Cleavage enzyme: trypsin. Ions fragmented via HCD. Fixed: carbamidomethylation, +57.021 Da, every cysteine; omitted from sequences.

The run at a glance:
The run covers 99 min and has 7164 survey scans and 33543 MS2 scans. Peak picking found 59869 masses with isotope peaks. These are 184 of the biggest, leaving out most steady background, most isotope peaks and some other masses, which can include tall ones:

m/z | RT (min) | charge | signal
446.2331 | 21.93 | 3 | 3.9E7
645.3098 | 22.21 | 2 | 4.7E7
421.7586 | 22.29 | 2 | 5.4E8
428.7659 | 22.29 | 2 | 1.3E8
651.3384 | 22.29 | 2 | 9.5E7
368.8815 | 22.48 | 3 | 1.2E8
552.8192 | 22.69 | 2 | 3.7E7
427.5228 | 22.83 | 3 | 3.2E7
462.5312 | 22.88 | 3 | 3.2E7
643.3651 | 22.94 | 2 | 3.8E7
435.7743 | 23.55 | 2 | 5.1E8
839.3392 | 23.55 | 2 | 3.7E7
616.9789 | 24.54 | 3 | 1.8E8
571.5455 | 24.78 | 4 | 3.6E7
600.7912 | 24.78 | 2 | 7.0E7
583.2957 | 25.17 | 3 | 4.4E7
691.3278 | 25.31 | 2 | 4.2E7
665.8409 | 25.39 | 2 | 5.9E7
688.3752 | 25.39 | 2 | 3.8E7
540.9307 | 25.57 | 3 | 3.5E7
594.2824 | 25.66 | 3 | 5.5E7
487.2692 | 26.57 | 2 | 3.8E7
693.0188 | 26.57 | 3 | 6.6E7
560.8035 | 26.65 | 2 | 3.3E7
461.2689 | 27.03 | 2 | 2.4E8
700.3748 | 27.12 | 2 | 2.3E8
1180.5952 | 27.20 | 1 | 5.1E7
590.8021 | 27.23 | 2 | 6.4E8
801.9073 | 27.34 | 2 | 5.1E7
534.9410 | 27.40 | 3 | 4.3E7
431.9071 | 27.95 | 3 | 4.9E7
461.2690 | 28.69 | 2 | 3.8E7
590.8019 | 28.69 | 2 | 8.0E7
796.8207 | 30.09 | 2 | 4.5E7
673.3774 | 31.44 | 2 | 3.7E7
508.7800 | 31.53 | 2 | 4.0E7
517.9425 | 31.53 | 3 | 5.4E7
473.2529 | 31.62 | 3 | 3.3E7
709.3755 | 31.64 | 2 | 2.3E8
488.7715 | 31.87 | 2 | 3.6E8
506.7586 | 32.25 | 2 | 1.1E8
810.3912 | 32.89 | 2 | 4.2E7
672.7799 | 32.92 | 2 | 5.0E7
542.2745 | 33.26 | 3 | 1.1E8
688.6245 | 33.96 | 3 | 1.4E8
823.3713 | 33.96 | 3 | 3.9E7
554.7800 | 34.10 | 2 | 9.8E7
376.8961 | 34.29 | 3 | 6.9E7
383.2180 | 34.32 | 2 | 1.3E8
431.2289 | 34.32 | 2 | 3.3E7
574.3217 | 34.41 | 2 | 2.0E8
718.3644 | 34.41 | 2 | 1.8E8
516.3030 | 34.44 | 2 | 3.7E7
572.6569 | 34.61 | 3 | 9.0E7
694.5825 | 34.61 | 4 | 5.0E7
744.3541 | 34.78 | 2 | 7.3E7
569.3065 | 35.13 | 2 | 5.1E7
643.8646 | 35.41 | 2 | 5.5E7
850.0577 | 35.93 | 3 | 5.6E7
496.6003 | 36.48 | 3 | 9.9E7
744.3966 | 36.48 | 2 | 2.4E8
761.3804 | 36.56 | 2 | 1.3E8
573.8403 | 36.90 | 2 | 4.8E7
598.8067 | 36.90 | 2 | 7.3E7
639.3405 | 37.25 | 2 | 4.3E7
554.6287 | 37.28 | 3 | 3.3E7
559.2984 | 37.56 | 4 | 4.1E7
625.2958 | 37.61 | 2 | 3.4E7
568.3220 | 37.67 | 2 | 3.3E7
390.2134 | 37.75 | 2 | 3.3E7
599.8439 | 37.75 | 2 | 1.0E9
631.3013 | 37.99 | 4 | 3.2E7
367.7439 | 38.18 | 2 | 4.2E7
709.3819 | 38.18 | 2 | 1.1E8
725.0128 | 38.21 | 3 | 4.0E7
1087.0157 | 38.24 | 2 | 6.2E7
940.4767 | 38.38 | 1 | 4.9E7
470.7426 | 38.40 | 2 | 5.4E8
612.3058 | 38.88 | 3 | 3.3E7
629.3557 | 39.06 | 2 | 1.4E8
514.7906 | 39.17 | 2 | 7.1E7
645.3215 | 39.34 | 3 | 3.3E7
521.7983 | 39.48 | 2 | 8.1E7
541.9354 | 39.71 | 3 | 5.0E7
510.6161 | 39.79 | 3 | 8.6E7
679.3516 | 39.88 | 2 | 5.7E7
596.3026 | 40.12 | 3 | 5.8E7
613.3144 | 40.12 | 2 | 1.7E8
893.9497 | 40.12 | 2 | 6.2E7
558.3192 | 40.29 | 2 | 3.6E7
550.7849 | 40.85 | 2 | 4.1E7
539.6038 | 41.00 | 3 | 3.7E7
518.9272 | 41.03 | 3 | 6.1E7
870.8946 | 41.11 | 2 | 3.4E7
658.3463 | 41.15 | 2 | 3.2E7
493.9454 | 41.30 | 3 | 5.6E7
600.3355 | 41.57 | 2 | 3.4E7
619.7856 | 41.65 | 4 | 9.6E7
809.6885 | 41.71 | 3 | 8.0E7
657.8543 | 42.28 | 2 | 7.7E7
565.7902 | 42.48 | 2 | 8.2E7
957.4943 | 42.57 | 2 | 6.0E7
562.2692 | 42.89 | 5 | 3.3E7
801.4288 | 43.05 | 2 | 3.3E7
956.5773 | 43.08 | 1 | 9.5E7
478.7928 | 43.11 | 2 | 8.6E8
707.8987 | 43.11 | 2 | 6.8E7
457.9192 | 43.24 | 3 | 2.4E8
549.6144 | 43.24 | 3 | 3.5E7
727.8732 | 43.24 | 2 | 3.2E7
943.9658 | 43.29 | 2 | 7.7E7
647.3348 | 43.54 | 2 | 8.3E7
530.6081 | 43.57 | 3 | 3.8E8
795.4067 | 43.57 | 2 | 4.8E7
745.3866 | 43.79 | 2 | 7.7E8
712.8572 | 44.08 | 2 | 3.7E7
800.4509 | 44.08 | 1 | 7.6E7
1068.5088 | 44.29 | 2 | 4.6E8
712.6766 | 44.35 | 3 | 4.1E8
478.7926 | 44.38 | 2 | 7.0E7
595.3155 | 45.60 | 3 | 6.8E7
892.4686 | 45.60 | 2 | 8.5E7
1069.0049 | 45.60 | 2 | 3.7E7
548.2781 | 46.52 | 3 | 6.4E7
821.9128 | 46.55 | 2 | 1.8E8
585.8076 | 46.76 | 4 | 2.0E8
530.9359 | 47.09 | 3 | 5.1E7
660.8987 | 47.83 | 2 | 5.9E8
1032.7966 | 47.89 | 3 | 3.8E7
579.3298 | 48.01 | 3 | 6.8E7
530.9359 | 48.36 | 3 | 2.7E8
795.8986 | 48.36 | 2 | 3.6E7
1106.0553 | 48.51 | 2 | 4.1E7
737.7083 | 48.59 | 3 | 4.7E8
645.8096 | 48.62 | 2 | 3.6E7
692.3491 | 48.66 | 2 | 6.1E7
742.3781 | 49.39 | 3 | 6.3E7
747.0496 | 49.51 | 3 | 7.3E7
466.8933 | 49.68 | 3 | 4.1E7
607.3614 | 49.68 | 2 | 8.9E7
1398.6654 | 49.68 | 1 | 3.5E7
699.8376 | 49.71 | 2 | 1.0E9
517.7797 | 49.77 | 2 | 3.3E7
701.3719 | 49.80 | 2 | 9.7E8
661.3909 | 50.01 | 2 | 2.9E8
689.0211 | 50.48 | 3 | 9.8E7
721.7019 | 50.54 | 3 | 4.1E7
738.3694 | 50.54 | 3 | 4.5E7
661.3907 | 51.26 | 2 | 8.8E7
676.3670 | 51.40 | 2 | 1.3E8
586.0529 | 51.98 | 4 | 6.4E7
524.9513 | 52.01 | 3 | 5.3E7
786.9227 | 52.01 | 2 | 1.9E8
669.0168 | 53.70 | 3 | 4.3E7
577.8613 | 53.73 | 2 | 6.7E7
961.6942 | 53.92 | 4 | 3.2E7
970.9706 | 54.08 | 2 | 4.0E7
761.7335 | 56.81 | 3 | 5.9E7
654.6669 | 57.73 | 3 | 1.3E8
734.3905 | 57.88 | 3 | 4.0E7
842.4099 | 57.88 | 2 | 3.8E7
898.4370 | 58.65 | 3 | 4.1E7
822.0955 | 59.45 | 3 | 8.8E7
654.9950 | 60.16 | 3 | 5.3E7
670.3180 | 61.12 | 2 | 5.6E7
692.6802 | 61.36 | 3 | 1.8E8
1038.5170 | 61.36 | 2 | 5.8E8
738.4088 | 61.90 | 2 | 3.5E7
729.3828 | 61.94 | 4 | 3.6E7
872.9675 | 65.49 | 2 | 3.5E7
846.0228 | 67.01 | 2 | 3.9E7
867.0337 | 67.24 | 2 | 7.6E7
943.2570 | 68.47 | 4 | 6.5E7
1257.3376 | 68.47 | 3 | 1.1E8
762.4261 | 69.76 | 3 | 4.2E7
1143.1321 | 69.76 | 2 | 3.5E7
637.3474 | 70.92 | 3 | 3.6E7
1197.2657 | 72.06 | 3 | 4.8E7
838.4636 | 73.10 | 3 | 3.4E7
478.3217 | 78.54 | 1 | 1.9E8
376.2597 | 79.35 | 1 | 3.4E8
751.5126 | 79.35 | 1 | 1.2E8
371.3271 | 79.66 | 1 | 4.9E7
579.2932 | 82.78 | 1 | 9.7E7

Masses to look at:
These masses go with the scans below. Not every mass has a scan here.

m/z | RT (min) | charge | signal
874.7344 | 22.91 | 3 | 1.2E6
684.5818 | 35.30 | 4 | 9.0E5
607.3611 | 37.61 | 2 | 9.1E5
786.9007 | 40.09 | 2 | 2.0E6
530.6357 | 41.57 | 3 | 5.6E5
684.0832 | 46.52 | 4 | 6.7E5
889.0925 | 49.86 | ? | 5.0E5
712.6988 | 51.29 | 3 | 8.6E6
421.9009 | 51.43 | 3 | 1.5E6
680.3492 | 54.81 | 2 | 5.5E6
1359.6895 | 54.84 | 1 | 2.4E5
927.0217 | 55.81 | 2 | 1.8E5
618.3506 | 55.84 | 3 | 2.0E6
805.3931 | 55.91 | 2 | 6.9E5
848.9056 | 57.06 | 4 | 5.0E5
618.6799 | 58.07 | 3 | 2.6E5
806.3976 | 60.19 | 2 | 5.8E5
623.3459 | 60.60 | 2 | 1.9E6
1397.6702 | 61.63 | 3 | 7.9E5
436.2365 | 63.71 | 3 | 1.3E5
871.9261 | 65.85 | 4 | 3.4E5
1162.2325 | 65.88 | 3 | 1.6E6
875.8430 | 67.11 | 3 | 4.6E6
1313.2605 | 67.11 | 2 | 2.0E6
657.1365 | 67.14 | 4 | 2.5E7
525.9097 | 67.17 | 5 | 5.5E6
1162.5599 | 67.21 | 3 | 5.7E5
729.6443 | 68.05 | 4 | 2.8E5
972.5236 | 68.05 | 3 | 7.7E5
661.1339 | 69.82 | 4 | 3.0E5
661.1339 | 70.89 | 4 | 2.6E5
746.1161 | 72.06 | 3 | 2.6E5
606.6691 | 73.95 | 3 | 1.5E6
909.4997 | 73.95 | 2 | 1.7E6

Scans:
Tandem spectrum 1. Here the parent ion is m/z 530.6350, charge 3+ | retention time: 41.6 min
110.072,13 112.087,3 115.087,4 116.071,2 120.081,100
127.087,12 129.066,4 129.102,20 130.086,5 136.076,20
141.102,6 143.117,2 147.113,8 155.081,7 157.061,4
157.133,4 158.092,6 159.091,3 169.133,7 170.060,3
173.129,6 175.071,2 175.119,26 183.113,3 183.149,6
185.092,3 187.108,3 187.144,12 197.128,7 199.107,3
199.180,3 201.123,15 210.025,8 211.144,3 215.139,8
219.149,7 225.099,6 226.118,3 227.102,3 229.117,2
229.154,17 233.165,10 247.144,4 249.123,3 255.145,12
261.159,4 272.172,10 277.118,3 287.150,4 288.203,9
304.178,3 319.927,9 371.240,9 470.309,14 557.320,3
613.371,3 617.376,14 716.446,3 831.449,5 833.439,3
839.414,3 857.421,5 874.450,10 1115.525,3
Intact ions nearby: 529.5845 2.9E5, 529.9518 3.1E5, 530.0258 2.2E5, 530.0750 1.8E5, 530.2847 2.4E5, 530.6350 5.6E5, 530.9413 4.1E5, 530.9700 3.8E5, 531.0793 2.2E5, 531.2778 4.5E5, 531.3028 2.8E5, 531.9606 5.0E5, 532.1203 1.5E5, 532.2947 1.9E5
Best hit: FRVK(+43.01)QGDVFVVPR (highly likely)
Labelled peaks: 175.119 -> y1, 272.172 -> y2, 371.240 -> y3, 470.309 -> y4, 617.376 -> y5, 716.446 -> y6, 304.178 -> b2, 874.450 -> b7, 158.092 -> y1-NH3, 255.145 -> y2-NH3, 287.150 -> b2-NH3, 557.320 -> b4-NH3, 857.421 -> b7-NH3, 169.133 -> int VP-CO, 197.128 -> int VP, 219.149 -> int VF-CO, 247.144 -> int VF, 112.087 -> imm. R-NH3, 120.081 -> imm. F

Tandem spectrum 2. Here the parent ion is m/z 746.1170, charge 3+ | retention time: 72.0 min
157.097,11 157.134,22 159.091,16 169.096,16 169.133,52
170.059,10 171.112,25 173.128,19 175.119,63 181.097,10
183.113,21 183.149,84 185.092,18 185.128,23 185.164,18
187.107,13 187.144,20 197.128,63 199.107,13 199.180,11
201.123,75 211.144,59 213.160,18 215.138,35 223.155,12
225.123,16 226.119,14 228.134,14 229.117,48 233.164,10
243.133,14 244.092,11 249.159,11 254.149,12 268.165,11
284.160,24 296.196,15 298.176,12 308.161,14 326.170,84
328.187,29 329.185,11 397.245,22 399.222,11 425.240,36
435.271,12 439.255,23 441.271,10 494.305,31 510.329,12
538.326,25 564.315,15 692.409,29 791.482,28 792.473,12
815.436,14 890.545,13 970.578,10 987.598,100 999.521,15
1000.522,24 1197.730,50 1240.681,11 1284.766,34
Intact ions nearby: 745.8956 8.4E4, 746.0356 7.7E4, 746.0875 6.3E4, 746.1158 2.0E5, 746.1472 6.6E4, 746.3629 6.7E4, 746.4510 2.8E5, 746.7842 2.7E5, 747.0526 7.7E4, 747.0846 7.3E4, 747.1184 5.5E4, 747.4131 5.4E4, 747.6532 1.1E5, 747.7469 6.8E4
Best hit: LPLDVISTLSPLPVVKEIFR (about even) or LPLDVISTISPLPVVKEIFR (about even)
I/L variants: identical fragment masses.
Labelled peaks under the best match: 175.119 -> y1, 435.271 -> y3, 564.315 -> y4, 692.409 -> y5, 791.482 -> y6, 890.545 -> y7, 987.598 -> y8, 494.305 -> y8^2+, 1197.730 -> y10, 1284.766 -> y11, 211.144 -> b2, 439.255 -> b4, 538.326 -> b5, 970.578 -> y8-NH3, 183.149 -> a2, 510.329 -> a5, 296.196 -> int PVV, 298.176 -> int LSP, 326.170 -> int PLD, 328.187 -> int LDV, 399.222 -> int TLSP, 425.240 -> int PLDV, 441.271 -> int LDVI

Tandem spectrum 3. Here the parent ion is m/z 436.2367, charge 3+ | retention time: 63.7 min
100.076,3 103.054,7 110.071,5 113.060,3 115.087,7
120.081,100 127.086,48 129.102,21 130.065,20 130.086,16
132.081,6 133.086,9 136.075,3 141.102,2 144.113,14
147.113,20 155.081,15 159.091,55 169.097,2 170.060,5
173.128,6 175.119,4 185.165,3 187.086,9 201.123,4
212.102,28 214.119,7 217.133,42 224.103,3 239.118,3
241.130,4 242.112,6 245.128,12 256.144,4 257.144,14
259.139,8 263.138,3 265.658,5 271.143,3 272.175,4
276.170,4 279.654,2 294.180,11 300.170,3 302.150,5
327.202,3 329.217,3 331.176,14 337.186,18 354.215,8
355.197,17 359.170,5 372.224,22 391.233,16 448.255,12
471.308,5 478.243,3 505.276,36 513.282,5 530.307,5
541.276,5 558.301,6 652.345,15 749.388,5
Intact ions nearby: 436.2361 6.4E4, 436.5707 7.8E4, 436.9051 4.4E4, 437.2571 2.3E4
Best hit: (+43.01)-KSLWPFGGPFK (more likely than not) or K(+43.01)SLWPFGGPFK (less likely)
Positional isomers that this scan does not fully resolve.
Labelled peaks under the best match: 147.113 -> y1, 294.180 -> y2, 391.233 -> y3, 448.255 -> y4, 505.276 -> y5, 652.345 -> y6, 259.139 -> b2, 372.224 -> b3, 558.301 -> b4, 279.654 -> b4^2+, 129.102 -> y1-H2O, 130.086 -> y1-NH3, 276.170 -> y2-H2O, 241.130 -> b2-H2O, 242.112 -> b2-NH3, 354.215 -> b3-H2O, 355.197 -> b3-NH3, 541.276 -> b4-NH3, 271.143 -> b4-NH3^2+, 144.113 -> a1, 530.307 -> a4, 127.086 -> int GP-CO, 155.081 -> int GP, 173.128 -> int SL-CO, 201.123 -> int SL, 212.102 -> int GGP, 217.133 -> int PF-CO, 245.128 -> int PF, 272.175 -> int LW-CO, 300.170 -> int LW, 302.150 -> int PFG, 359.170 -> int PFGG, 120.081 -> imm. F, 159.091 -> imm. W

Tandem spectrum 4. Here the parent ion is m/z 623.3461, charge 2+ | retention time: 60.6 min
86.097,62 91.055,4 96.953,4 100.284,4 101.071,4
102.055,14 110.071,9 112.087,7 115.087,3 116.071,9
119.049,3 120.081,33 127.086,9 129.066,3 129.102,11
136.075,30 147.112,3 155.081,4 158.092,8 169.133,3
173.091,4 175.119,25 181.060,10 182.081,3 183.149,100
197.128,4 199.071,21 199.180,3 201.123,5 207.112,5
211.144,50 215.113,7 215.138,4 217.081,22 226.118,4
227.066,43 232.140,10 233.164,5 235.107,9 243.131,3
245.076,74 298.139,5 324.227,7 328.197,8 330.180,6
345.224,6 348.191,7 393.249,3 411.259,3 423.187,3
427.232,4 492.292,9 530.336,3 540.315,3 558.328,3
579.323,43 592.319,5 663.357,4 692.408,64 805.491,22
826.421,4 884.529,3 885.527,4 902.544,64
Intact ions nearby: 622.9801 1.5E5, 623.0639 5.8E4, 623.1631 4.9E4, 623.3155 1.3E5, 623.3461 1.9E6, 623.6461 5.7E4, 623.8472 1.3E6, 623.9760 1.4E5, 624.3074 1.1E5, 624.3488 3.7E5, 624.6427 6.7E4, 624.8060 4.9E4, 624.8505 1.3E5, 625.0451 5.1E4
Best hit: EDVPIISFIGR (almost certain)
Labelled peaks: 175.119 -> y1, 232.140 -> y2, 345.224 -> y3, 492.292 -> y4, 579.323 -> y5, 692.408 -> y6, 805.491 -> y7, 902.544 -> y8, 245.076 -> b2, 158.092 -> y1-NH3, 215.113 -> y2-NH3, 328.197 -> y3-NH3, 884.529 -> y8-H2O, 227.066 -> b2-H2O, 423.187 -> b4-H2O, 102.055 -> a1, 217.081 -> a2, 169.133 -> int VP-CO, 183.149 -> int PI-CO, 197.128 -> int VP, 201.123 -> int IS, 207.112 -> int SF-CO, 211.144 -> int PI, 235.107 -> int SF, 324.227 -> int PII, 330.180 -> int ISF-H2O, 348.191 -> int ISF, 411.259 -> int PIIS, 558.328 -> int PIISF, 86.097 -> imm. L/I, 112.087 -> imm. R-NH3, 120.081 -> imm. F

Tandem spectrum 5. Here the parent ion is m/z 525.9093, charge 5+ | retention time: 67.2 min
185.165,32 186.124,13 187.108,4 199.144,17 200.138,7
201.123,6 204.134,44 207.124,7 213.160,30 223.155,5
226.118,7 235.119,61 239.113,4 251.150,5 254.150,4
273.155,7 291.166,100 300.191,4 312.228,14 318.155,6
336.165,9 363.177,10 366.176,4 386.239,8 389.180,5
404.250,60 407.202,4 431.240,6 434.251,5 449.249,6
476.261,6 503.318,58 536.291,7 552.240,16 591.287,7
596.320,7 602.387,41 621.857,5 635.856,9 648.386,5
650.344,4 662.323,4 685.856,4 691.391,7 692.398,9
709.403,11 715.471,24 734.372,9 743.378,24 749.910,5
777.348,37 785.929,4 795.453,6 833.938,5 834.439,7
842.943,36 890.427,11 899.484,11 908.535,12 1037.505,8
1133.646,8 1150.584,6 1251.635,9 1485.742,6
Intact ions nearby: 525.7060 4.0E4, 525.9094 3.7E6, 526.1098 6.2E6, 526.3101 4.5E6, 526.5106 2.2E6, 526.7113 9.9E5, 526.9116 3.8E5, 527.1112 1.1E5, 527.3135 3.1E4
Best hit: AKPHTIFLPQHIDADLILVVLSGK (almost certain)
Labelled peaks: 204.134 -> y2, 291.166 -> y3, 404.250 -> y4, 503.318 -> y5, 602.387 -> y6, 715.471 -> y7, 200.138 -> b2, 434.251 -> b4, 648.386 -> b6, 795.453 -> b7, 908.535 -> b8, 1133.646 -> b10, 635.856 -> b11^2+, 692.398 -> b12^2+, 749.910 -> b13^2+, 842.943 -> b15^2+, 899.484 -> b16^2+, 186.124 -> y2-H2O, 187.108 -> y2-NH3, 273.155 -> y3-H2O, 386.239 -> y4-H2O, 833.938 -> b15-H2O^2+, 185.165 -> int LV-CO, 199.144 -> int VV, 201.123 -> int LS, 207.124 -> int PH-CO, 213.160 -> int LV, 223.155 -> int HI-CO, 226.118 -> int PQ, 235.119 -> int PH, 239.113 -> int HT, 251.150 -> int HI, 300.191 -> int VLS, 312.228 -> int LVV, 318.155 -> int PHT-H2O, 336.165 -> int PHT, 363.177 -> int PQH, 366.176 -> int HID, 449.249 -> int PHTI, 476.261 -> int LPQH, 591.287 -> int PQHID, 596.320 -> int PHTIF, 662.323 -> int PQHIDA, 709.403 -> int PHTIFL, 834.439 -> b15-H2O^2+ iso1

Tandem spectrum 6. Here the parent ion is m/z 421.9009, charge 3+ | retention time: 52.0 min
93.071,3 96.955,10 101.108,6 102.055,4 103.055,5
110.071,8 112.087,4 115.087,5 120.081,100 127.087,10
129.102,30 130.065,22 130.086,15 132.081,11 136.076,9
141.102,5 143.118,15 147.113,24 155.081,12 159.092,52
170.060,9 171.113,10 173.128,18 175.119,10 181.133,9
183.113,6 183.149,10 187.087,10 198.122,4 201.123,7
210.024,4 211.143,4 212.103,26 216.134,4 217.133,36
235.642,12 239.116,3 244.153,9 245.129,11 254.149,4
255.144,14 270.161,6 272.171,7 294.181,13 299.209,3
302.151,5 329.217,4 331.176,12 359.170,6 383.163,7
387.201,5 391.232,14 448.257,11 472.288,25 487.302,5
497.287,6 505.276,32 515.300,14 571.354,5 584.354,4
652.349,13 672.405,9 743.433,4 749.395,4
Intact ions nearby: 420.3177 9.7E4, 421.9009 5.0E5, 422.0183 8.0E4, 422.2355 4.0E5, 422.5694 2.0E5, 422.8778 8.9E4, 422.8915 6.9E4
Best hit: KSLWPFGGPFK (almost certain)
Labelled peaks: 147.113 -> y1, 294.181 -> y2, 391.232 -> y3, 448.257 -> y4, 505.276 -> y5, 652.349 -> y6, 749.395 -> y7, 216.134 -> b2, 329.217 -> b3, 515.300 -> b4, 129.102 -> y1-H2O, 130.086 -> y1-NH3, 198.122 -> b2-H2O, 497.287 -> b4-H2O, 101.108 -> a1, 487.302 -> a4, 127.087 -> int GP-CO, 155.081 -> int GP, 173.128 -> int SL-CO, 183.113 -> int SL-H2O, 201.123 -> int SL, 212.103 -> int GGP, 217.133 -> int PF-CO, 245.129 -> int PF, 302.151 -> int PFG, 359.170 -> int PFGG, 387.201 -> int SLW, 120.081 -> imm. F, 159.092 -> imm. W

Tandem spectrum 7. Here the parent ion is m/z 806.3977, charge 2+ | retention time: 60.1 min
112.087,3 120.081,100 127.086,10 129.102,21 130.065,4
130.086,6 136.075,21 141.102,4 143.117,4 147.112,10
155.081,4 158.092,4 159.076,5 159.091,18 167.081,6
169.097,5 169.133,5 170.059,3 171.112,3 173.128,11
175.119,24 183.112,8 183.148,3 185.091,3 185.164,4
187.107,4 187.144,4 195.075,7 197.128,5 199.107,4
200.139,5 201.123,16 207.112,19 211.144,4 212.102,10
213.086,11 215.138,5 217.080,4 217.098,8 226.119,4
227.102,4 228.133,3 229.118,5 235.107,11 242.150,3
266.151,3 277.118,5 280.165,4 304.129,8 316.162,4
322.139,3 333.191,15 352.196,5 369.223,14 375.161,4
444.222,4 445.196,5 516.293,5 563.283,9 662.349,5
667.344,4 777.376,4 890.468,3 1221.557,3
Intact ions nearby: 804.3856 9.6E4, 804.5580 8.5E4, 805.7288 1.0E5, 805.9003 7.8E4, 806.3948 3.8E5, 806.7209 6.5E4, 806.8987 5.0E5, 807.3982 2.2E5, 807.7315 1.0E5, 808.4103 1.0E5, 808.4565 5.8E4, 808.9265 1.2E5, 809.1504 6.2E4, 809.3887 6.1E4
Best hit: ISFSATDIDVTEWK (almost certain)
Labelled peaks: 147.112 -> y1, 333.191 -> y2, 563.283 -> y4, 662.349 -> y5, 777.376 -> y6, 890.468 -> y7, 201.123 -> b2, 129.102 -> y1-H2O, 130.086 -> y1-NH3, 316.162 -> y2-NH3, 444.222 -> y3-H2O, 183.112 -> b2-H2O, 173.128 -> a2, 304.129 -> int SFS-H2O, 322.139 -> int SFS, 445.196 -> int TDID, 120.081 -> imm. F, 159.091 -> imm. W

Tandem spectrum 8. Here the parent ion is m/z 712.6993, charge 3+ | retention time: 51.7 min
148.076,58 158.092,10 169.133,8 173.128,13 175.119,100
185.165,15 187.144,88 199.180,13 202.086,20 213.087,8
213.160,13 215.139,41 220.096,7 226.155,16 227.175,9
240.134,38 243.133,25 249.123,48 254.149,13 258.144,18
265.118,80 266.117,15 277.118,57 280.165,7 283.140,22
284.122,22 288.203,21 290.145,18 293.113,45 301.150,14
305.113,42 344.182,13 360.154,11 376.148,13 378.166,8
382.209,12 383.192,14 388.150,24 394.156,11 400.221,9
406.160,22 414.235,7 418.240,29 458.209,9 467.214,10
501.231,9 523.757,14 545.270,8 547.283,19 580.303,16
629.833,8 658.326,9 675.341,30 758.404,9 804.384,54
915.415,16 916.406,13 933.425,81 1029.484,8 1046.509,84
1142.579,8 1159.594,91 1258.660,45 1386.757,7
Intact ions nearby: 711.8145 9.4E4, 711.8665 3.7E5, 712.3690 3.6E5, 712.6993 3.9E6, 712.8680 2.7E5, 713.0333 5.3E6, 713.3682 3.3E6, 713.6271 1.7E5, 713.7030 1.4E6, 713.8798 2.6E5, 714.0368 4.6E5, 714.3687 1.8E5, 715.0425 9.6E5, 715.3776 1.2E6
Best hit: (+43.01)-VVAICALQNFVMNSRTNR (less likely) or FRQPQRALEIFEWMER (less likely)
The fragments do not clearly separate these candidates.
Labelled peaks under the best match: 175.119 -> y1, 1159.594 -> b10, 1258.660 -> b11, 158.092 -> y1-NH3, 1142.579 -> b10-NH3

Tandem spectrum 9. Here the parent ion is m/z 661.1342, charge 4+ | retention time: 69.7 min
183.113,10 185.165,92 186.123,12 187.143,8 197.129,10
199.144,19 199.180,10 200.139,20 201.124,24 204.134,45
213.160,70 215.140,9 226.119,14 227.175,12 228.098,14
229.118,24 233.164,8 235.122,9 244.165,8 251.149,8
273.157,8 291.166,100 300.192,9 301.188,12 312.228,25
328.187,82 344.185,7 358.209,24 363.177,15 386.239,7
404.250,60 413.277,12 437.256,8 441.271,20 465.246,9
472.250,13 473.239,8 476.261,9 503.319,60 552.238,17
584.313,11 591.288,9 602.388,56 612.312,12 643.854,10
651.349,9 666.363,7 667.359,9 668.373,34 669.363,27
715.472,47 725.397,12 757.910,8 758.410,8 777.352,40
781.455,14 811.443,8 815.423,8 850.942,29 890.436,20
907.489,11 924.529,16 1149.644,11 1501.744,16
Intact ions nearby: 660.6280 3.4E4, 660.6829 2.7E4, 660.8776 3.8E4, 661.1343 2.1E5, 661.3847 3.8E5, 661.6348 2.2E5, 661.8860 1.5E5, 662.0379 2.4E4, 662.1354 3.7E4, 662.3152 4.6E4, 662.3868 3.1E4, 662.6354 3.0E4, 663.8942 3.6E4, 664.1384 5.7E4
Best hit: AKPH(+15.99)TIFLPQHIDADLILVVLSGK (less likely) or AKP(+15.99)HTIFLPQHIDADLILVVLSGK (less likely)
Positional isomers that this scan does not fully resolve.
Labelled peaks under the best match: 204.134 -> y2, 291.166 -> y3, 404.250 -> y4, 503.319 -> y5, 602.388 -> y6, 715.472 -> y7, 200.139 -> b2, 811.443 -> b7, 924.529 -> b8, 1149.644 -> b10, 643.854 -> b11^2+, 757.910 -> b13^2+, 850.942 -> b15^2+, 907.489 -> b16^2+, 186.123 -> y2-H2O, 273.157 -> y3-H2O, 386.239 -> y4-H2O, 183.113 -> b2-NH3, 300.192 -> int VLS, 312.228 -> int LVV, 363.177 -> int PQH, 465.246 -> int PH(+15.99)TI, 476.261 -> int LPQH, 591.288 -> int PQHID, 612.312 -> int PH(+15.99)TIF, 725.397 -> int PH(+15.99)TIFL, 758.410 -> b13^2+ iso1

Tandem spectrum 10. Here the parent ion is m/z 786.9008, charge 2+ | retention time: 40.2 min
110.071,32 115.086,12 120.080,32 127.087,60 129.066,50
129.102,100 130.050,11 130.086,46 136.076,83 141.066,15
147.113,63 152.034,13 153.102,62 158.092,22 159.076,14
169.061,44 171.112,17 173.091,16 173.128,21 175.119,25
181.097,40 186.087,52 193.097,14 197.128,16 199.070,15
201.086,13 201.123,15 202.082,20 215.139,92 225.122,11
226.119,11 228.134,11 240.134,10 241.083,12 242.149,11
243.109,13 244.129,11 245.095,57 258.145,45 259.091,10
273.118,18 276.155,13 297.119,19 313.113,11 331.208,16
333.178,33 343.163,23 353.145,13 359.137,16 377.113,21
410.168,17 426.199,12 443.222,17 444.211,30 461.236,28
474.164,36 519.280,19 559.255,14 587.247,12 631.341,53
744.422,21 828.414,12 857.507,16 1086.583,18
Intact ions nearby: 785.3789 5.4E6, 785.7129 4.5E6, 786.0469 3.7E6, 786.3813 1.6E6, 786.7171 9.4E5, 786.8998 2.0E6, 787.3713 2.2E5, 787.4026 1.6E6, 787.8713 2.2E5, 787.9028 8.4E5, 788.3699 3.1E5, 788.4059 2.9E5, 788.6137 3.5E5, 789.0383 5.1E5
Best hit: EIPM(+15.99)NDLIGLQGEK (almost certain)
Labelled peaks: 147.113 -> y1, 276.155 -> y2, 333.178 -> y3, 461.236 -> y4, 631.341 -> y6, 744.422 -> y7, 857.507 -> y8, 1086.583 -> y10, 129.102 -> y1-H2O, 130.086 -> y1-NH3, 258.145 -> y2-H2O, 443.222 -> y4-H2O, 444.211 -> y4-NH3, 225.122 -> b2-H2O, 215.139 -> a2, 343.163 -> int NDL, 359.137 -> int PM(+15.99)N, 377.113 -> int M(+15.99)ND, 474.164 -> int PM(+15.99)ND, 587.247 -> int PM(+15.99)NDL

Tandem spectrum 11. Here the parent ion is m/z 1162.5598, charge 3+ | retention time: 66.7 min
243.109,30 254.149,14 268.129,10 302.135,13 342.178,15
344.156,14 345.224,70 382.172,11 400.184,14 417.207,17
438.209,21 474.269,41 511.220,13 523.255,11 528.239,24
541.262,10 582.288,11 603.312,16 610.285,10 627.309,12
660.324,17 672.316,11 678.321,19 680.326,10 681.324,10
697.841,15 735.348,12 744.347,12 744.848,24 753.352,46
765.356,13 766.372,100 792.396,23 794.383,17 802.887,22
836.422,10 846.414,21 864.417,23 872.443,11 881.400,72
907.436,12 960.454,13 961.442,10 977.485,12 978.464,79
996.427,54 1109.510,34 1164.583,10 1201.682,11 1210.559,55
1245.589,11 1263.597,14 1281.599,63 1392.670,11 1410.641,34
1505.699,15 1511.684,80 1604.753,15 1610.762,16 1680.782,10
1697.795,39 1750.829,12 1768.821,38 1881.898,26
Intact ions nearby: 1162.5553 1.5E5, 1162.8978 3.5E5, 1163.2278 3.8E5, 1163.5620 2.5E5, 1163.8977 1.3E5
Best hit: AN(+0.98)GPTVHSVNPSTNQVIASVTEATLDDYEEGLR (about even)
Labelled peaks: 345.224 -> y3, 474.269 -> y4, 603.312 -> y5, 766.372 -> y6, 881.400 -> y7, 996.427 -> y8, 1109.510 -> y9, 1210.559 -> y10, 1281.599 -> y11, 1410.641 -> y12, 1511.684 -> y13, 1610.762 -> y14, 1697.795 -> y15, 1768.821 -> y16, 1881.898 -> y17, 541.262 -> b6, 678.321 -> b7, 765.356 -> b8, 864.417 -> b9, 978.464 -> b10, 1263.597 -> b13, 1505.699 -> b15, 753.352 -> b15^2+, 1604.753 -> b16, 802.887 -> b16^2+, 1750.829 -> y16-H2O, 523.255 -> b6-H2O, 846.414 -> b9-H2O, 960.454 -> b10-H2O, 961.442 -> b10-NH3, 1245.589 -> b13-H2O, 744.347 -> b15-H2O^2+, 836.422 -> a9, 243.109 -> int NQ, 302.135 -> int TEA, 342.178 -> int NQV, 344.156 -> int TNQ, 400.184 -> int NPST, 438.209 -> int HSVN, 528.239 -> int PSTNQ, 627.309 -> int PSTNQV

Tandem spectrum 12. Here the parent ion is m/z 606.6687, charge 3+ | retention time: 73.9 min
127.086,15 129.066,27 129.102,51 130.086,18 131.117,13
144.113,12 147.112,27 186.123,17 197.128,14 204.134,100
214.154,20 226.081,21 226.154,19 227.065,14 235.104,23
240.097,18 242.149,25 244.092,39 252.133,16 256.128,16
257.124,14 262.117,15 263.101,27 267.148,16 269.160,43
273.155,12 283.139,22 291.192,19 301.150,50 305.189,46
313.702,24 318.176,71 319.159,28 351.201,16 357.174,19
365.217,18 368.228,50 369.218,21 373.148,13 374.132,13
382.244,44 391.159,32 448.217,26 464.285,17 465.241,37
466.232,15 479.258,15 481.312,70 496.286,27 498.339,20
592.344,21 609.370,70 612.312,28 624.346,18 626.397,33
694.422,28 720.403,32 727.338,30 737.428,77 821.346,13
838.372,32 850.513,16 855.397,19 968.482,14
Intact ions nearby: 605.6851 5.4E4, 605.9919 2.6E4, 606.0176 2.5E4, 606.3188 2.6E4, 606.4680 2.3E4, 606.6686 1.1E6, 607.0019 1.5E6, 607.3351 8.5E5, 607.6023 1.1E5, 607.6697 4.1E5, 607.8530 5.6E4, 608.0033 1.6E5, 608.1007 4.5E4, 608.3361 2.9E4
Best hit: (+43.01)-IPKVQQLLQDFFNGK (highly likely)
Labelled peaks: 147.112 -> y1, 204.134 -> y2, 318.176 -> y3, 465.241 -> y4, 612.312 -> y5, 727.338 -> y6, 855.397 -> y7, 968.482 -> y8, 382.244 -> b3, 481.312 -> b4, 609.370 -> b5, 305.189 -> b5^2+, 737.428 -> b6, 369.218 -> b6^2+, 850.513 -> b7, 130.086 -> y1-NH3, 186.123 -> y2-H2O, 301.150 -> y3-NH3, 448.217 -> y4-NH3, 838.372 -> y7-NH3, 365.217 -> b3-NH3, 464.285 -> b4-NH3, 592.344 -> b5-NH3, 720.403 -> b6-NH3, 129.102 -> a1, 226.154 -> a2, 214.154 -> int QL-CO, 242.149 -> int QL, 244.092 -> int QD, 257.124 -> int QQ, 262.117 -> int FN, 263.101 -> int DF, 357.174 -> int LQD, 391.159 -> int QDF, 694.422 -> int PKVQQL

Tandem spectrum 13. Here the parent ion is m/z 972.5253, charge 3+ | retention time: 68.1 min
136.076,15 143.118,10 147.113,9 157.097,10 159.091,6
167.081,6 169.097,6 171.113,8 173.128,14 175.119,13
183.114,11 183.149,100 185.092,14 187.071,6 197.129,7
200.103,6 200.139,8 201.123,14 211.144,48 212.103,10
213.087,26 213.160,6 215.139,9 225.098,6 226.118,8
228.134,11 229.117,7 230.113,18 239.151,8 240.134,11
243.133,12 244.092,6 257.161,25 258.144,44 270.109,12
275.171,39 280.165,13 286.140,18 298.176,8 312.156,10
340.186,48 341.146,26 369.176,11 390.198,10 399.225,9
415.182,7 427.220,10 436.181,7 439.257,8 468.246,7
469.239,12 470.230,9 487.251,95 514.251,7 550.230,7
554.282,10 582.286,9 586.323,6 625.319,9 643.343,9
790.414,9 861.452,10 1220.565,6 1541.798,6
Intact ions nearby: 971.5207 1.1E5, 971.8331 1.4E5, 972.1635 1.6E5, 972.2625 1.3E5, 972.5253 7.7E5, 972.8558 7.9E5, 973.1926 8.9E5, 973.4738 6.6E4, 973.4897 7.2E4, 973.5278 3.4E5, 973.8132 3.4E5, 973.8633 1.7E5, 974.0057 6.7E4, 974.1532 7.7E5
Best hit: ISPIEVDAVLLSHPDVAQAVAFGVPDQK (highly likely)
Labelled peaks: 147.113 -> y1, 275.171 -> y2, 390.198 -> y3, 487.251 -> y4, 586.323 -> y5, 643.343 -> y6, 790.414 -> y7, 861.452 -> y8, 1541.798 -> y15, 201.123 -> b2, 298.176 -> b3, 257.161 -> y2-H2O, 258.144 -> y2-NH3, 469.239 -> y4-H2O, 470.230 -> y4-NH3, 183.114 -> b2-H2O, 280.165 -> b3-H2O, 173.128 -> a2, 286.140 -> int VDA, 312.156 -> int PDV, 340.186 -> int PIE, 341.146 -> int PDQ, 369.176 -> int GVPD, 399.225 -> int DAVL, 415.182 -> int EVDA, 427.220 -> int SPIE, 439.257 -> int PIEV, 554.282 -> int PIEVD, 582.286 -> int PDVAQA, 625.319 -> int PIEVDA

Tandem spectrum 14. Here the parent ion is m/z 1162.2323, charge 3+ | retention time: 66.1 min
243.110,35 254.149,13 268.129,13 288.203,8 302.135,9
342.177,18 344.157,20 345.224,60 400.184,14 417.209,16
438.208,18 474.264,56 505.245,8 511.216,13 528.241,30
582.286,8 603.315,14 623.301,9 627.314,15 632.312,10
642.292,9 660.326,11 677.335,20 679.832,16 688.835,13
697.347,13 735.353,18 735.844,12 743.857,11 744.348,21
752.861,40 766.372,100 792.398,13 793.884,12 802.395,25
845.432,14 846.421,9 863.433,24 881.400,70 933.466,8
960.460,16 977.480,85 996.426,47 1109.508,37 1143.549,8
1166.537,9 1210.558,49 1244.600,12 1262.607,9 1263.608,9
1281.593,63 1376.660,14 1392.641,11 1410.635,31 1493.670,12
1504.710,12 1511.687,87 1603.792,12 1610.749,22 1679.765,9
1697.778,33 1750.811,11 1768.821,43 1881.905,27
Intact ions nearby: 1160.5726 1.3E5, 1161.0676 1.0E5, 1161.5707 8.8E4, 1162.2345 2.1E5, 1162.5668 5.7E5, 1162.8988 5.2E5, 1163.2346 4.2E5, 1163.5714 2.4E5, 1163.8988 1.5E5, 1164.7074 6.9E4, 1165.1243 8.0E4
Best hit: ANGPTVHSVNPSTNQVIASVTEATLDDYEEGLR (almost certain)
Labelled peaks: 288.203 -> y2, 345.224 -> y3, 474.264 -> y4, 603.315 -> y5, 766.372 -> y6, 881.400 -> y7, 996.426 -> y8, 1109.508 -> y9, 1210.558 -> y10, 1281.593 -> y11, 1410.635 -> y12, 1511.687 -> y13, 1610.749 -> y14, 1697.778 -> y15, 1768.821 -> y16, 1881.905 -> y17, 243.110 -> b3, 677.335 -> b7, 863.433 -> b9, 977.480 -> b10, 1262.607 -> b13, 1376.660 -> b14, 688.835 -> b14^2+, 1504.710 -> b15, 752.861 -> b15^2+, 1603.792 -> b16, 802.395 -> b16^2+, 1493.670 -> y13-H2O, 1679.765 -> y15-H2O, 1750.811 -> y16-H2O, 845.432 -> b9-H2O, 960.460 -> b10-NH3, 1143.549 -> b12-H2O, 1244.600 -> b13-H2O, 623.301 -> b13-NH3^2+, 743.857 -> b15-H2O^2+, 744.348 -> b15-NH3^2+, 793.884 -> b16-NH3^2+, 302.135 -> int TEA, 342.177 -> int NQV, 344.157 -> int TNQ, 400.184 -> int NPST, 438.208 -> int HSVN, 528.241 -> int PSTNQ, 1263.608 -> b13 iso1

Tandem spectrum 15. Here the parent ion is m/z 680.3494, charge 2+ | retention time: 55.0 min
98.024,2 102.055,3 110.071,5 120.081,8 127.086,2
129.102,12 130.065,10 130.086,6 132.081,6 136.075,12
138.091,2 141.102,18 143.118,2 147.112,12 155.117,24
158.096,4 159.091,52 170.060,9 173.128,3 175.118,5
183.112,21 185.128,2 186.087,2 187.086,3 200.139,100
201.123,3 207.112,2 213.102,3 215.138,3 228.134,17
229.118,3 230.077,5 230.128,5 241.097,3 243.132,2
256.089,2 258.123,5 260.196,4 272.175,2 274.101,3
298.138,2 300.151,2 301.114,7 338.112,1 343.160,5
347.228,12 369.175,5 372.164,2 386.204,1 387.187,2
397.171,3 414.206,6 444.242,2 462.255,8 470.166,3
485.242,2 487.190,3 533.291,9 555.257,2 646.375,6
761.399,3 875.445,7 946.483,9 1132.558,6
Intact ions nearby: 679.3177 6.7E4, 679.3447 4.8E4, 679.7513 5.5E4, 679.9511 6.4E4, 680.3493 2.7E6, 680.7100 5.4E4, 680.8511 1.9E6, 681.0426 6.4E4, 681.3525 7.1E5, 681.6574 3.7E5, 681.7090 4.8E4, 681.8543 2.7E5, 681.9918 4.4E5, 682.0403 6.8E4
Best hit: NIWANDLADSLK (almost certain)
Labelled peaks: 147.112 -> y1, 260.196 -> y2, 347.228 -> y3, 462.255 -> y4, 533.291 -> y5, 646.375 -> y6, 761.399 -> y7, 875.445 -> y8, 946.483 -> y9, 1132.558 -> y10, 228.134 -> b2, 129.102 -> y1-H2O, 130.086 -> y1-NH3, 444.242 -> y4-H2O, 200.139 -> a2, 173.128 -> int SL-CO, 183.112 -> int SL-H2O, 185.128 -> int LA, 186.087 -> int AN, 201.123 -> int SL, 229.118 -> int DL, 230.077 -> int ND, 230.128 -> int WA-CO, 258.123 -> int WA, 274.101 -> int ADS, 301.114 -> int AND, 343.160 -> int NDL, 372.164 -> int WAN, 387.187 -> int LADS, 487.190 -> int WAND, 159.091 -> imm. W

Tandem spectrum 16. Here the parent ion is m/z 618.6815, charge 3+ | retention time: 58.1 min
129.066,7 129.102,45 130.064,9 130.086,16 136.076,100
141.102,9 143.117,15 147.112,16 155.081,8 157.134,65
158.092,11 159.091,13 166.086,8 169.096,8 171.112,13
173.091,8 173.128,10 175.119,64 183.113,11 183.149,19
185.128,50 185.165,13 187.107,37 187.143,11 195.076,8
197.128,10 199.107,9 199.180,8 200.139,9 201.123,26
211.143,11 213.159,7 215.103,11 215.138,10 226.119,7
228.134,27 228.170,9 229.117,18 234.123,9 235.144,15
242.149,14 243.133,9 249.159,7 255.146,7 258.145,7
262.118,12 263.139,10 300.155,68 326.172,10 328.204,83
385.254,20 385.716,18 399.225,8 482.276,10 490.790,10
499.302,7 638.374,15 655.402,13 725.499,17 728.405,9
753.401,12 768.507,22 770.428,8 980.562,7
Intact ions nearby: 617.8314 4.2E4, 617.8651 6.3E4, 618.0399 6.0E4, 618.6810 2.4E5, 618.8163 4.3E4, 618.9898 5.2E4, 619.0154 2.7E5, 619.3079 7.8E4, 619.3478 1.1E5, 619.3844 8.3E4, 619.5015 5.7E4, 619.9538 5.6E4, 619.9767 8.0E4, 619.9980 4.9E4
Best hit: ALDVLNFTPLN(+0.98)NRPIR (almost certain)
Labelled peaks: 175.119 -> y1, 385.254 -> y3, 655.402 -> y5, 328.204 -> y5^2+, 770.428 -> y6, 385.716 -> y6^2+, 980.562 -> y8, 490.790 -> y8^2+, 728.405 -> y12^2+, 185.128 -> b2, 300.155 -> b3, 399.225 -> b4, 158.092 -> y1-NH3, 638.374 -> y5-NH3, 753.401 -> y6-NH3, 482.276 -> y8-NH3^2+, 157.134 -> a2, 171.112 -> int TP-CO, 183.149 -> int PL-CO, 185.165 -> int VL-CO, 187.107 -> int DV-CO, 199.107 -> int TP, 200.139 -> int LN-CO, 201.123 -> int LD-CO, 211.143 -> int PL, 213.159 -> int VL, 215.103 -> int DV, 228.134 -> int LN, 229.117 -> int LD, 234.123 -> int NF-CO, 262.118 -> int NF, 326.172 -> int PLN(+0.98)

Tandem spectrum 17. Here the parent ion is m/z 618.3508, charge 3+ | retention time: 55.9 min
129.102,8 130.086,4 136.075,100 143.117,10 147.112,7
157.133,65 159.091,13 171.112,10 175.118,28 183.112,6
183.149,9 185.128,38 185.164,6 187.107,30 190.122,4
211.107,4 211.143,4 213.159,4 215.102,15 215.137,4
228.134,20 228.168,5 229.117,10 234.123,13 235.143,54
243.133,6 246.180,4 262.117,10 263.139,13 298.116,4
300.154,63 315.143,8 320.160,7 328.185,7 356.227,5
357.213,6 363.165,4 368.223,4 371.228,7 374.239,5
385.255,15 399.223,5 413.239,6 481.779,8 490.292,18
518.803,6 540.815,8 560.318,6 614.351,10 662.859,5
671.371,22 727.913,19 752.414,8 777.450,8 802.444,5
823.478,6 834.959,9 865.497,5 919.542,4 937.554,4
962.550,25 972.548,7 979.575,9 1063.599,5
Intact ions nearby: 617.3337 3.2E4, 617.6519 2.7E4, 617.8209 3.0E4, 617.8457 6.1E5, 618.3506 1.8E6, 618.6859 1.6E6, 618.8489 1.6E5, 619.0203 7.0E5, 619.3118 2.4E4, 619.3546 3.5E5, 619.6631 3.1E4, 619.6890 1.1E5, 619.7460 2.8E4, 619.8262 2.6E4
Compared with scan 16, the neutral mass is about 0.99 Da lighter. Shared peaks include scan 16's b2, b3, b4, y1 and y3. Shifted by that mass, divided by the ion's charge: that scan's y8 to 979.575, y8^2+ to 490.292, y12^2+ to 727.913.
Best hit: ALDVLNFTPLNNRPIR (almost certain)
Labelled peaks: 175.118 -> y1, 385.255 -> y3, 979.575 -> y8, 490.292 -> y8^2+, 540.815 -> y9^2+, 614.351 -> y10^2+, 671.371 -> y11^2+, 727.913 -> y12^2+, 777.450 -> y13^2+, 834.959 -> y14^2+, 185.128 -> b2, 300.154 -> b3, 399.223 -> b4, 752.414 -> y6-NH3, 865.497 -> y7-NH3, 962.550 -> y8-NH3, 481.779 -> y8-NH3^2+, 1063.599 -> y9-NH3, 662.859 -> y11-NH3^2+, 157.133 -> a2, 371.228 -> a4, 183.149 -> int PL-CO, 185.164 -> int VL-CO, 187.107 -> int DV-CO, 211.143 -> int PL, 213.159 -> int VL, 215.102 -> int DV, 228.134 -> int LN, 229.117 -> int LD, 234.123 -> int NF-CO, 262.117 -> int NF, 328.185 -> int LDV, 363.165 -> int NFT

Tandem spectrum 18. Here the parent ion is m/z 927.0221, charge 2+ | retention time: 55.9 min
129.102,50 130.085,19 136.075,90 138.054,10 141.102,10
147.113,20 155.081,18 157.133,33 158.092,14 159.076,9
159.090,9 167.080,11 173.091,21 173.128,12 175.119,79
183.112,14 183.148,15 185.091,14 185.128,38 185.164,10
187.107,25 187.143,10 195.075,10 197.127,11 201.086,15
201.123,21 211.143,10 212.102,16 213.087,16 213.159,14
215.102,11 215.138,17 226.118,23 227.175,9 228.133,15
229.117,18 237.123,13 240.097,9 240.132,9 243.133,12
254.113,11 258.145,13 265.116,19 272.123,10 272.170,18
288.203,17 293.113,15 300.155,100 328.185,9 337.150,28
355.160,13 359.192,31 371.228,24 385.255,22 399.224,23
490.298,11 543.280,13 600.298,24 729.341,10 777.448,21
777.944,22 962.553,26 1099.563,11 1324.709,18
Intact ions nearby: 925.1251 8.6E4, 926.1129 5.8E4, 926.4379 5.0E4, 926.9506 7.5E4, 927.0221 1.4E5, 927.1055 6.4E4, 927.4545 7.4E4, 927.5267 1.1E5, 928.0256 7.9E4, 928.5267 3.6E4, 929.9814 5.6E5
Same neutral mass as scan 17, in a different charge state and at about the same time. Recurring here: scan 17's b2, b3, b4, y1, y3 and y13^2+.
Best hit: ALDVLNFTPLNNRPIR (highly likely)
Labelled peaks: 175.119 -> y1, 288.203 -> y2, 385.255 -> y3, 777.448 -> y13^2+, 185.128 -> b2, 300.155 -> b3, 399.224 -> b4, 158.092 -> y1-NH3, 962.553 -> y8-NH3, 1324.709 -> y11-NH3, 157.133 -> a2, 371.228 -> a4, 328.185 -> int LDV, 777.944 -> y13^2+ iso1
Another precursor seems to contribute: EAATYAFGSILEGPSPDK/2 at m/z 926.95, with 147.113 -> y1, 201.086 -> b2, 272.123 -> b3, 359.192 -> y3, 543.280 -> y5, 600.298 -> y6, 729.341 -> y7, 1099.563 -> y11

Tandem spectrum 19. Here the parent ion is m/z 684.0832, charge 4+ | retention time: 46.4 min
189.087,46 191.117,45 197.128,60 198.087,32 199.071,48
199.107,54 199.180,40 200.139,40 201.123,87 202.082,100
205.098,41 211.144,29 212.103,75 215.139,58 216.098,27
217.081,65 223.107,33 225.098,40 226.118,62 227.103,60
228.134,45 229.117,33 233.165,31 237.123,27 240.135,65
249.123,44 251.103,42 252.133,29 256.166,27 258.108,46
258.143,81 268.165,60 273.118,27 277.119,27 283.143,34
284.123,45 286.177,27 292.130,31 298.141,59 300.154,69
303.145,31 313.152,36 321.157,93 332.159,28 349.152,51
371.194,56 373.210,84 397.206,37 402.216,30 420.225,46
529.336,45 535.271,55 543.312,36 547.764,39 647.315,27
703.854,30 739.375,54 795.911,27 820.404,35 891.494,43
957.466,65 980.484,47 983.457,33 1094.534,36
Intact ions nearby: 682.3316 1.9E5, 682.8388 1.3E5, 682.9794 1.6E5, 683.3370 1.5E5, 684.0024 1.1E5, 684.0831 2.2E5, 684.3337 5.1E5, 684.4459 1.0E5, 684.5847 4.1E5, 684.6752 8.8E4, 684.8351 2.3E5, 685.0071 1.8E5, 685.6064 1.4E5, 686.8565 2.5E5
Best hit: NSGPNTDSLADALAIAQHHDAVTGTEK (highly likely)
Labelled peaks: 535.271 -> y5, 820.404 -> y8, 957.466 -> y9, 1094.534 -> y10, 547.764 -> y10^2+, 647.315 -> y12^2+, 703.854 -> y13^2+, 739.375 -> y14^2+, 795.911 -> y15^2+, 202.082 -> b2, 258.143 -> y2-H2O

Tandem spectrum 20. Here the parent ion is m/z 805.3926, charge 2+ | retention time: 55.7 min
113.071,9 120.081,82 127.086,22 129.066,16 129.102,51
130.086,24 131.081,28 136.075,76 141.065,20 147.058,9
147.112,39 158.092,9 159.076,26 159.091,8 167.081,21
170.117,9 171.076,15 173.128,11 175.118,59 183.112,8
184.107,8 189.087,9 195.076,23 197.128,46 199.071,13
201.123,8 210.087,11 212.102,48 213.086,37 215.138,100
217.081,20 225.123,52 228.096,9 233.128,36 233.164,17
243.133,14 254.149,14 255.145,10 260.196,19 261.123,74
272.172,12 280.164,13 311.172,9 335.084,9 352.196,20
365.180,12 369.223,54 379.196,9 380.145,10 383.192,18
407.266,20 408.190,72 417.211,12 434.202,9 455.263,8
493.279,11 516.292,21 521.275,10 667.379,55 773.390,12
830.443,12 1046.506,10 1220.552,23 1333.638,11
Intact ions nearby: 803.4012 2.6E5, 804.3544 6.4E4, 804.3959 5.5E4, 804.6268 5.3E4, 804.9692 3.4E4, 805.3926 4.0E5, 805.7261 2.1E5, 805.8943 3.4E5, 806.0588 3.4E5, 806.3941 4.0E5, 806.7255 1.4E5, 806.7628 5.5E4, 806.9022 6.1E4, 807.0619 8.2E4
Best hit: ELGTSEYYPYFIK (almost certain)
Labelled peaks: 147.112 -> y1, 260.196 -> y2, 407.266 -> y3, 667.379 -> y5, 830.443 -> y6, 243.133 -> b2, 129.102 -> y1-H2O, 130.086 -> y1-NH3, 225.123 -> b2-H2O, 383.192 -> b4-H2O, 215.138 -> a2, 380.145 -> int SEY, 408.190 -> int PYF, 521.275 -> int PYFI, 120.081 -> imm. F, 136.075 -> imm. Y

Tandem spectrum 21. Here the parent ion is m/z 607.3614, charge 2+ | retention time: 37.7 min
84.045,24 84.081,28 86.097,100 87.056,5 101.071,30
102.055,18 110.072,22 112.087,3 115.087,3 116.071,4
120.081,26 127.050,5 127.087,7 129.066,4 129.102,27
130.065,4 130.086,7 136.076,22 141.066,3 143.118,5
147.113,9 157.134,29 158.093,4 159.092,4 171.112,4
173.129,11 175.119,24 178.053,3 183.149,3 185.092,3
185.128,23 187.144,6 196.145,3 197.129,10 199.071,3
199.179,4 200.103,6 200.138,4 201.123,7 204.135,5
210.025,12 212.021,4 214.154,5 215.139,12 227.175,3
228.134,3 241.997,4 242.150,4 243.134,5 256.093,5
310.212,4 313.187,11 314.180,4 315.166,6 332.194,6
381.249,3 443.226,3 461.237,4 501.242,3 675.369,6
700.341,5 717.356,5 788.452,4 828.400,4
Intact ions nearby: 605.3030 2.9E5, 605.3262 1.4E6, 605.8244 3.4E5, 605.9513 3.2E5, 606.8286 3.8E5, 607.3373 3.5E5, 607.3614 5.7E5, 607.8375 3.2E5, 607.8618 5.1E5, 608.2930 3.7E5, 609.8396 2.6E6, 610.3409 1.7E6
Best hit: LAQLITLEQGK (almost certain)
Labelled peaks: 147.113 -> y1, 204.135 -> y2, 332.194 -> y3, 461.237 -> y4, 675.369 -> y6, 788.452 -> y7, 185.128 -> b2, 313.187 -> b3, 129.102 -> y1-H2O, 130.086 -> y1-NH3, 314.180 -> y3-H2O, 315.166 -> y3-NH3, 443.226 -> y4-H2O, 157.134 -> a2, 84.045 -> imm. E-H2O, 84.081 -> imm. K-NH3, 86.097 -> imm. L/I, 101.071 -> imm. Q, 102.055 -> imm. E

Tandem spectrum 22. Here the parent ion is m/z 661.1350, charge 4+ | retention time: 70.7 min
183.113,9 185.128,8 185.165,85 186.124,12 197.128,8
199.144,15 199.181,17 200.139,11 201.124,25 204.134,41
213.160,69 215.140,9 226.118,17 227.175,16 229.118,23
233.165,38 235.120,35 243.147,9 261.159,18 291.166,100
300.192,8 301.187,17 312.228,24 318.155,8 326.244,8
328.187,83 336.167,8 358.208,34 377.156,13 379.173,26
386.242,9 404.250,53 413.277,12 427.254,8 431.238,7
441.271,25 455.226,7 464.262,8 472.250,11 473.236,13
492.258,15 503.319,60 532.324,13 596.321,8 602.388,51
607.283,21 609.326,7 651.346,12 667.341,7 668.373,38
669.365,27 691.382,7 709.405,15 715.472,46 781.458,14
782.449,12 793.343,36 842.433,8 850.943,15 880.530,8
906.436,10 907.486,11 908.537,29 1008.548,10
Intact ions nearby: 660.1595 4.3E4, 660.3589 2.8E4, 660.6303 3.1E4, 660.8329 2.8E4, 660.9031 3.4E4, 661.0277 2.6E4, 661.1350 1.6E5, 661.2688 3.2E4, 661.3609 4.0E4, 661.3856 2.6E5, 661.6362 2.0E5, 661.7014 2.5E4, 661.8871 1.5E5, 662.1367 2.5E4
Best hit: AKPHTIFLPQH(+15.99)IDADLILVVLSGK (less likely) or AKPHTIFLP(+15.99)QHIDADLILVVLSGK (less likely)
Positional isomers that this scan does not fully resolve.
Labelled peaks under the best match: 204.134 -> y2, 291.166 -> y3, 404.250 -> y4, 503.319 -> y5, 602.388 -> y6, 715.472 -> y7, 782.449 -> y21^3+, 200.139 -> b2, 908.537 -> b8, 850.943 -> b15^2+, 907.486 -> b16^2+, 186.124 -> y2-H2O, 386.242 -> y4-H2O, 183.113 -> b2-NH3, 842.433 -> b15-NH3^2+, 300.192 -> int VLS, 312.228 -> int LVV, 318.155 -> int PHT-H2O, 326.244 -> int ILV, 336.167 -> int PHT, 379.173 -> int PQH(+15.99), 464.262 -> int KPHT, 492.258 -> int LPQH(+15.99), 596.321 -> int PHTIF, 607.283 -> int PQH(+15.99)ID, 709.405 -> int PHTIFL

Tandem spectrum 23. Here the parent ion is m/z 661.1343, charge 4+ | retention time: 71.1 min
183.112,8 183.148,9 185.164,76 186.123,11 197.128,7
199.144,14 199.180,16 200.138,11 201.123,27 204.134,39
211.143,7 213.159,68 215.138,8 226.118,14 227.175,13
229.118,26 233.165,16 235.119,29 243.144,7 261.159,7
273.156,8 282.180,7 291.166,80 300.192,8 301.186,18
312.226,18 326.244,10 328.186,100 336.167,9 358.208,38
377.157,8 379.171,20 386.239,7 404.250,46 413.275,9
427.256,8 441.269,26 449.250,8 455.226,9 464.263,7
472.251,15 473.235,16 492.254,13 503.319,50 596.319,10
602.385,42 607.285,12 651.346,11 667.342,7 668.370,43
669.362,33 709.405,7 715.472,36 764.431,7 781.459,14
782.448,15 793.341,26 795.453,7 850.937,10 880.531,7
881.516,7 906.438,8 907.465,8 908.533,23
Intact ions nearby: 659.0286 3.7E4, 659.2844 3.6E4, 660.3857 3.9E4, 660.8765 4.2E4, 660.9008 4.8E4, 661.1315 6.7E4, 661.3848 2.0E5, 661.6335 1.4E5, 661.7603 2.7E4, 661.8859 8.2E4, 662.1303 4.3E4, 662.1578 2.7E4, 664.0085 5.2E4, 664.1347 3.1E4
Best hit: AKPHTIFLPQH(+15.99)IDADLILVVLSGK (less likely) or AKPHTIFLP(+15.99)QHIDADLILVVLSGK (less likely)
Positional isomers that this scan does not fully resolve.
Labelled peaks under the best match: 204.134 -> y2, 291.166 -> y3, 404.250 -> y4, 503.319 -> y5, 602.385 -> y6, 715.472 -> y7, 782.448 -> y21^3+, 200.138 -> b2, 795.453 -> b7, 908.533 -> b8, 850.937 -> b15^2+, 186.123 -> y2-H2O, 273.156 -> y3-H2O, 386.239 -> y4-H2O, 183.112 -> b2-NH3, 282.180 -> int VLS-H2O, 300.192 -> int VLS, 312.226 -> int LVV, 326.244 -> int ILV, 336.167 -> int PHT, 379.171 -> int PQH(+15.99), 449.250 -> int PHTI, 464.263 -> int KPHT, 492.254 -> int LPQH(+15.99), 596.319 -> int PHTIF, 607.285 -> int PQH(+15.99)ID, 709.405 -> int PHTIFL

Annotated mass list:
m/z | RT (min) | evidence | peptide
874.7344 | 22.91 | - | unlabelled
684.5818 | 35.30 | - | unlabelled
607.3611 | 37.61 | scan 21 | LAQLITLEQGK
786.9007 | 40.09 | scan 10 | EIPM(+15.99)NDLIGLQGEK
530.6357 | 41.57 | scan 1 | FRVK(+43.01)QGDVFVVPR
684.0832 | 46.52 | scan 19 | NSGPNTDSLADALAIAQHHDAVTGTEK
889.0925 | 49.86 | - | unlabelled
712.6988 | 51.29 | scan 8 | (+43.01)-VVAICALQNFVMNSRTNR (only a guess)
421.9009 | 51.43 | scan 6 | KSLWPFGGPFK
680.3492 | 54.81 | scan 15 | NIWANDLADSLK
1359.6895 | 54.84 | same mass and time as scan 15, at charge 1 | NIWANDLADSLK
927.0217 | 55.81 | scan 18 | ALDVLNFTPLNNRPIR
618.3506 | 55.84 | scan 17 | ALDVLNFTPLNNRPIR
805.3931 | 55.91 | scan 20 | ELGTSEYYPYFIK
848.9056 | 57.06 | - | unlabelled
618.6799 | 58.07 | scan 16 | ALDVLNFTPLN(+0.98)NRPIR
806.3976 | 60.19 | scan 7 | ISFSATDIDVTEWK
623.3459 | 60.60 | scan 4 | EDVPIISFIGR
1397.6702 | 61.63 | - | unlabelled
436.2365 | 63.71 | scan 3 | (+43.01)-KSLWPFGGPFK (site uncertain)
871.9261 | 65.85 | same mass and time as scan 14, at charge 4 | ANGPTVHSVNPSTNQVIASVTEATLDDYEEGLR
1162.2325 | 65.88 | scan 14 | ANGPTVHSVNPSTNQVIASVTEATLDDYEEGLR
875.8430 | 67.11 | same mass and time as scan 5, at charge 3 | AKPHTIFLPQHIDADLILVVLSGK
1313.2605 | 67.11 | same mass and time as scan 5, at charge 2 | AKPHTIFLPQHIDADLILVVLSGK
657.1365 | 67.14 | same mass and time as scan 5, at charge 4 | AKPHTIFLPQHIDADLILVVLSGK
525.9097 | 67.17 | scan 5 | AKPHTIFLPQHIDADLILVVLSGK
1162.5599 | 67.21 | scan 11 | AN(+0.98)GPTVHSVNPSTNQVIASVTEATLDDYEEGLR (uncertain)
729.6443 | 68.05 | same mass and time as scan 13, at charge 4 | ISPIEVDAVLLSHPDVAQAVAFGVPDQK
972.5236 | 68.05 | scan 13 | ISPIEVDAVLLSHPDVAQAVAFGVPDQK
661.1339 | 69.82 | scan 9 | AKPH(+15.99)TIFLPQHIDADLILVVLSGK (only a guess)
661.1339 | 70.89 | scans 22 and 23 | AKPHTIFLPQH(+15.99)IDADLILVVLSGK (only a guess)
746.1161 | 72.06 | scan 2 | LPLDVISTLSPLPVVKEIFR (I or L uncertain)
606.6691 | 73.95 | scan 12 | (+43.01)-IPKVQQLLQDFFNGK
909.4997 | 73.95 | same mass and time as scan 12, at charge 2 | (+43.01)-IPKVQQLLQDFFNGK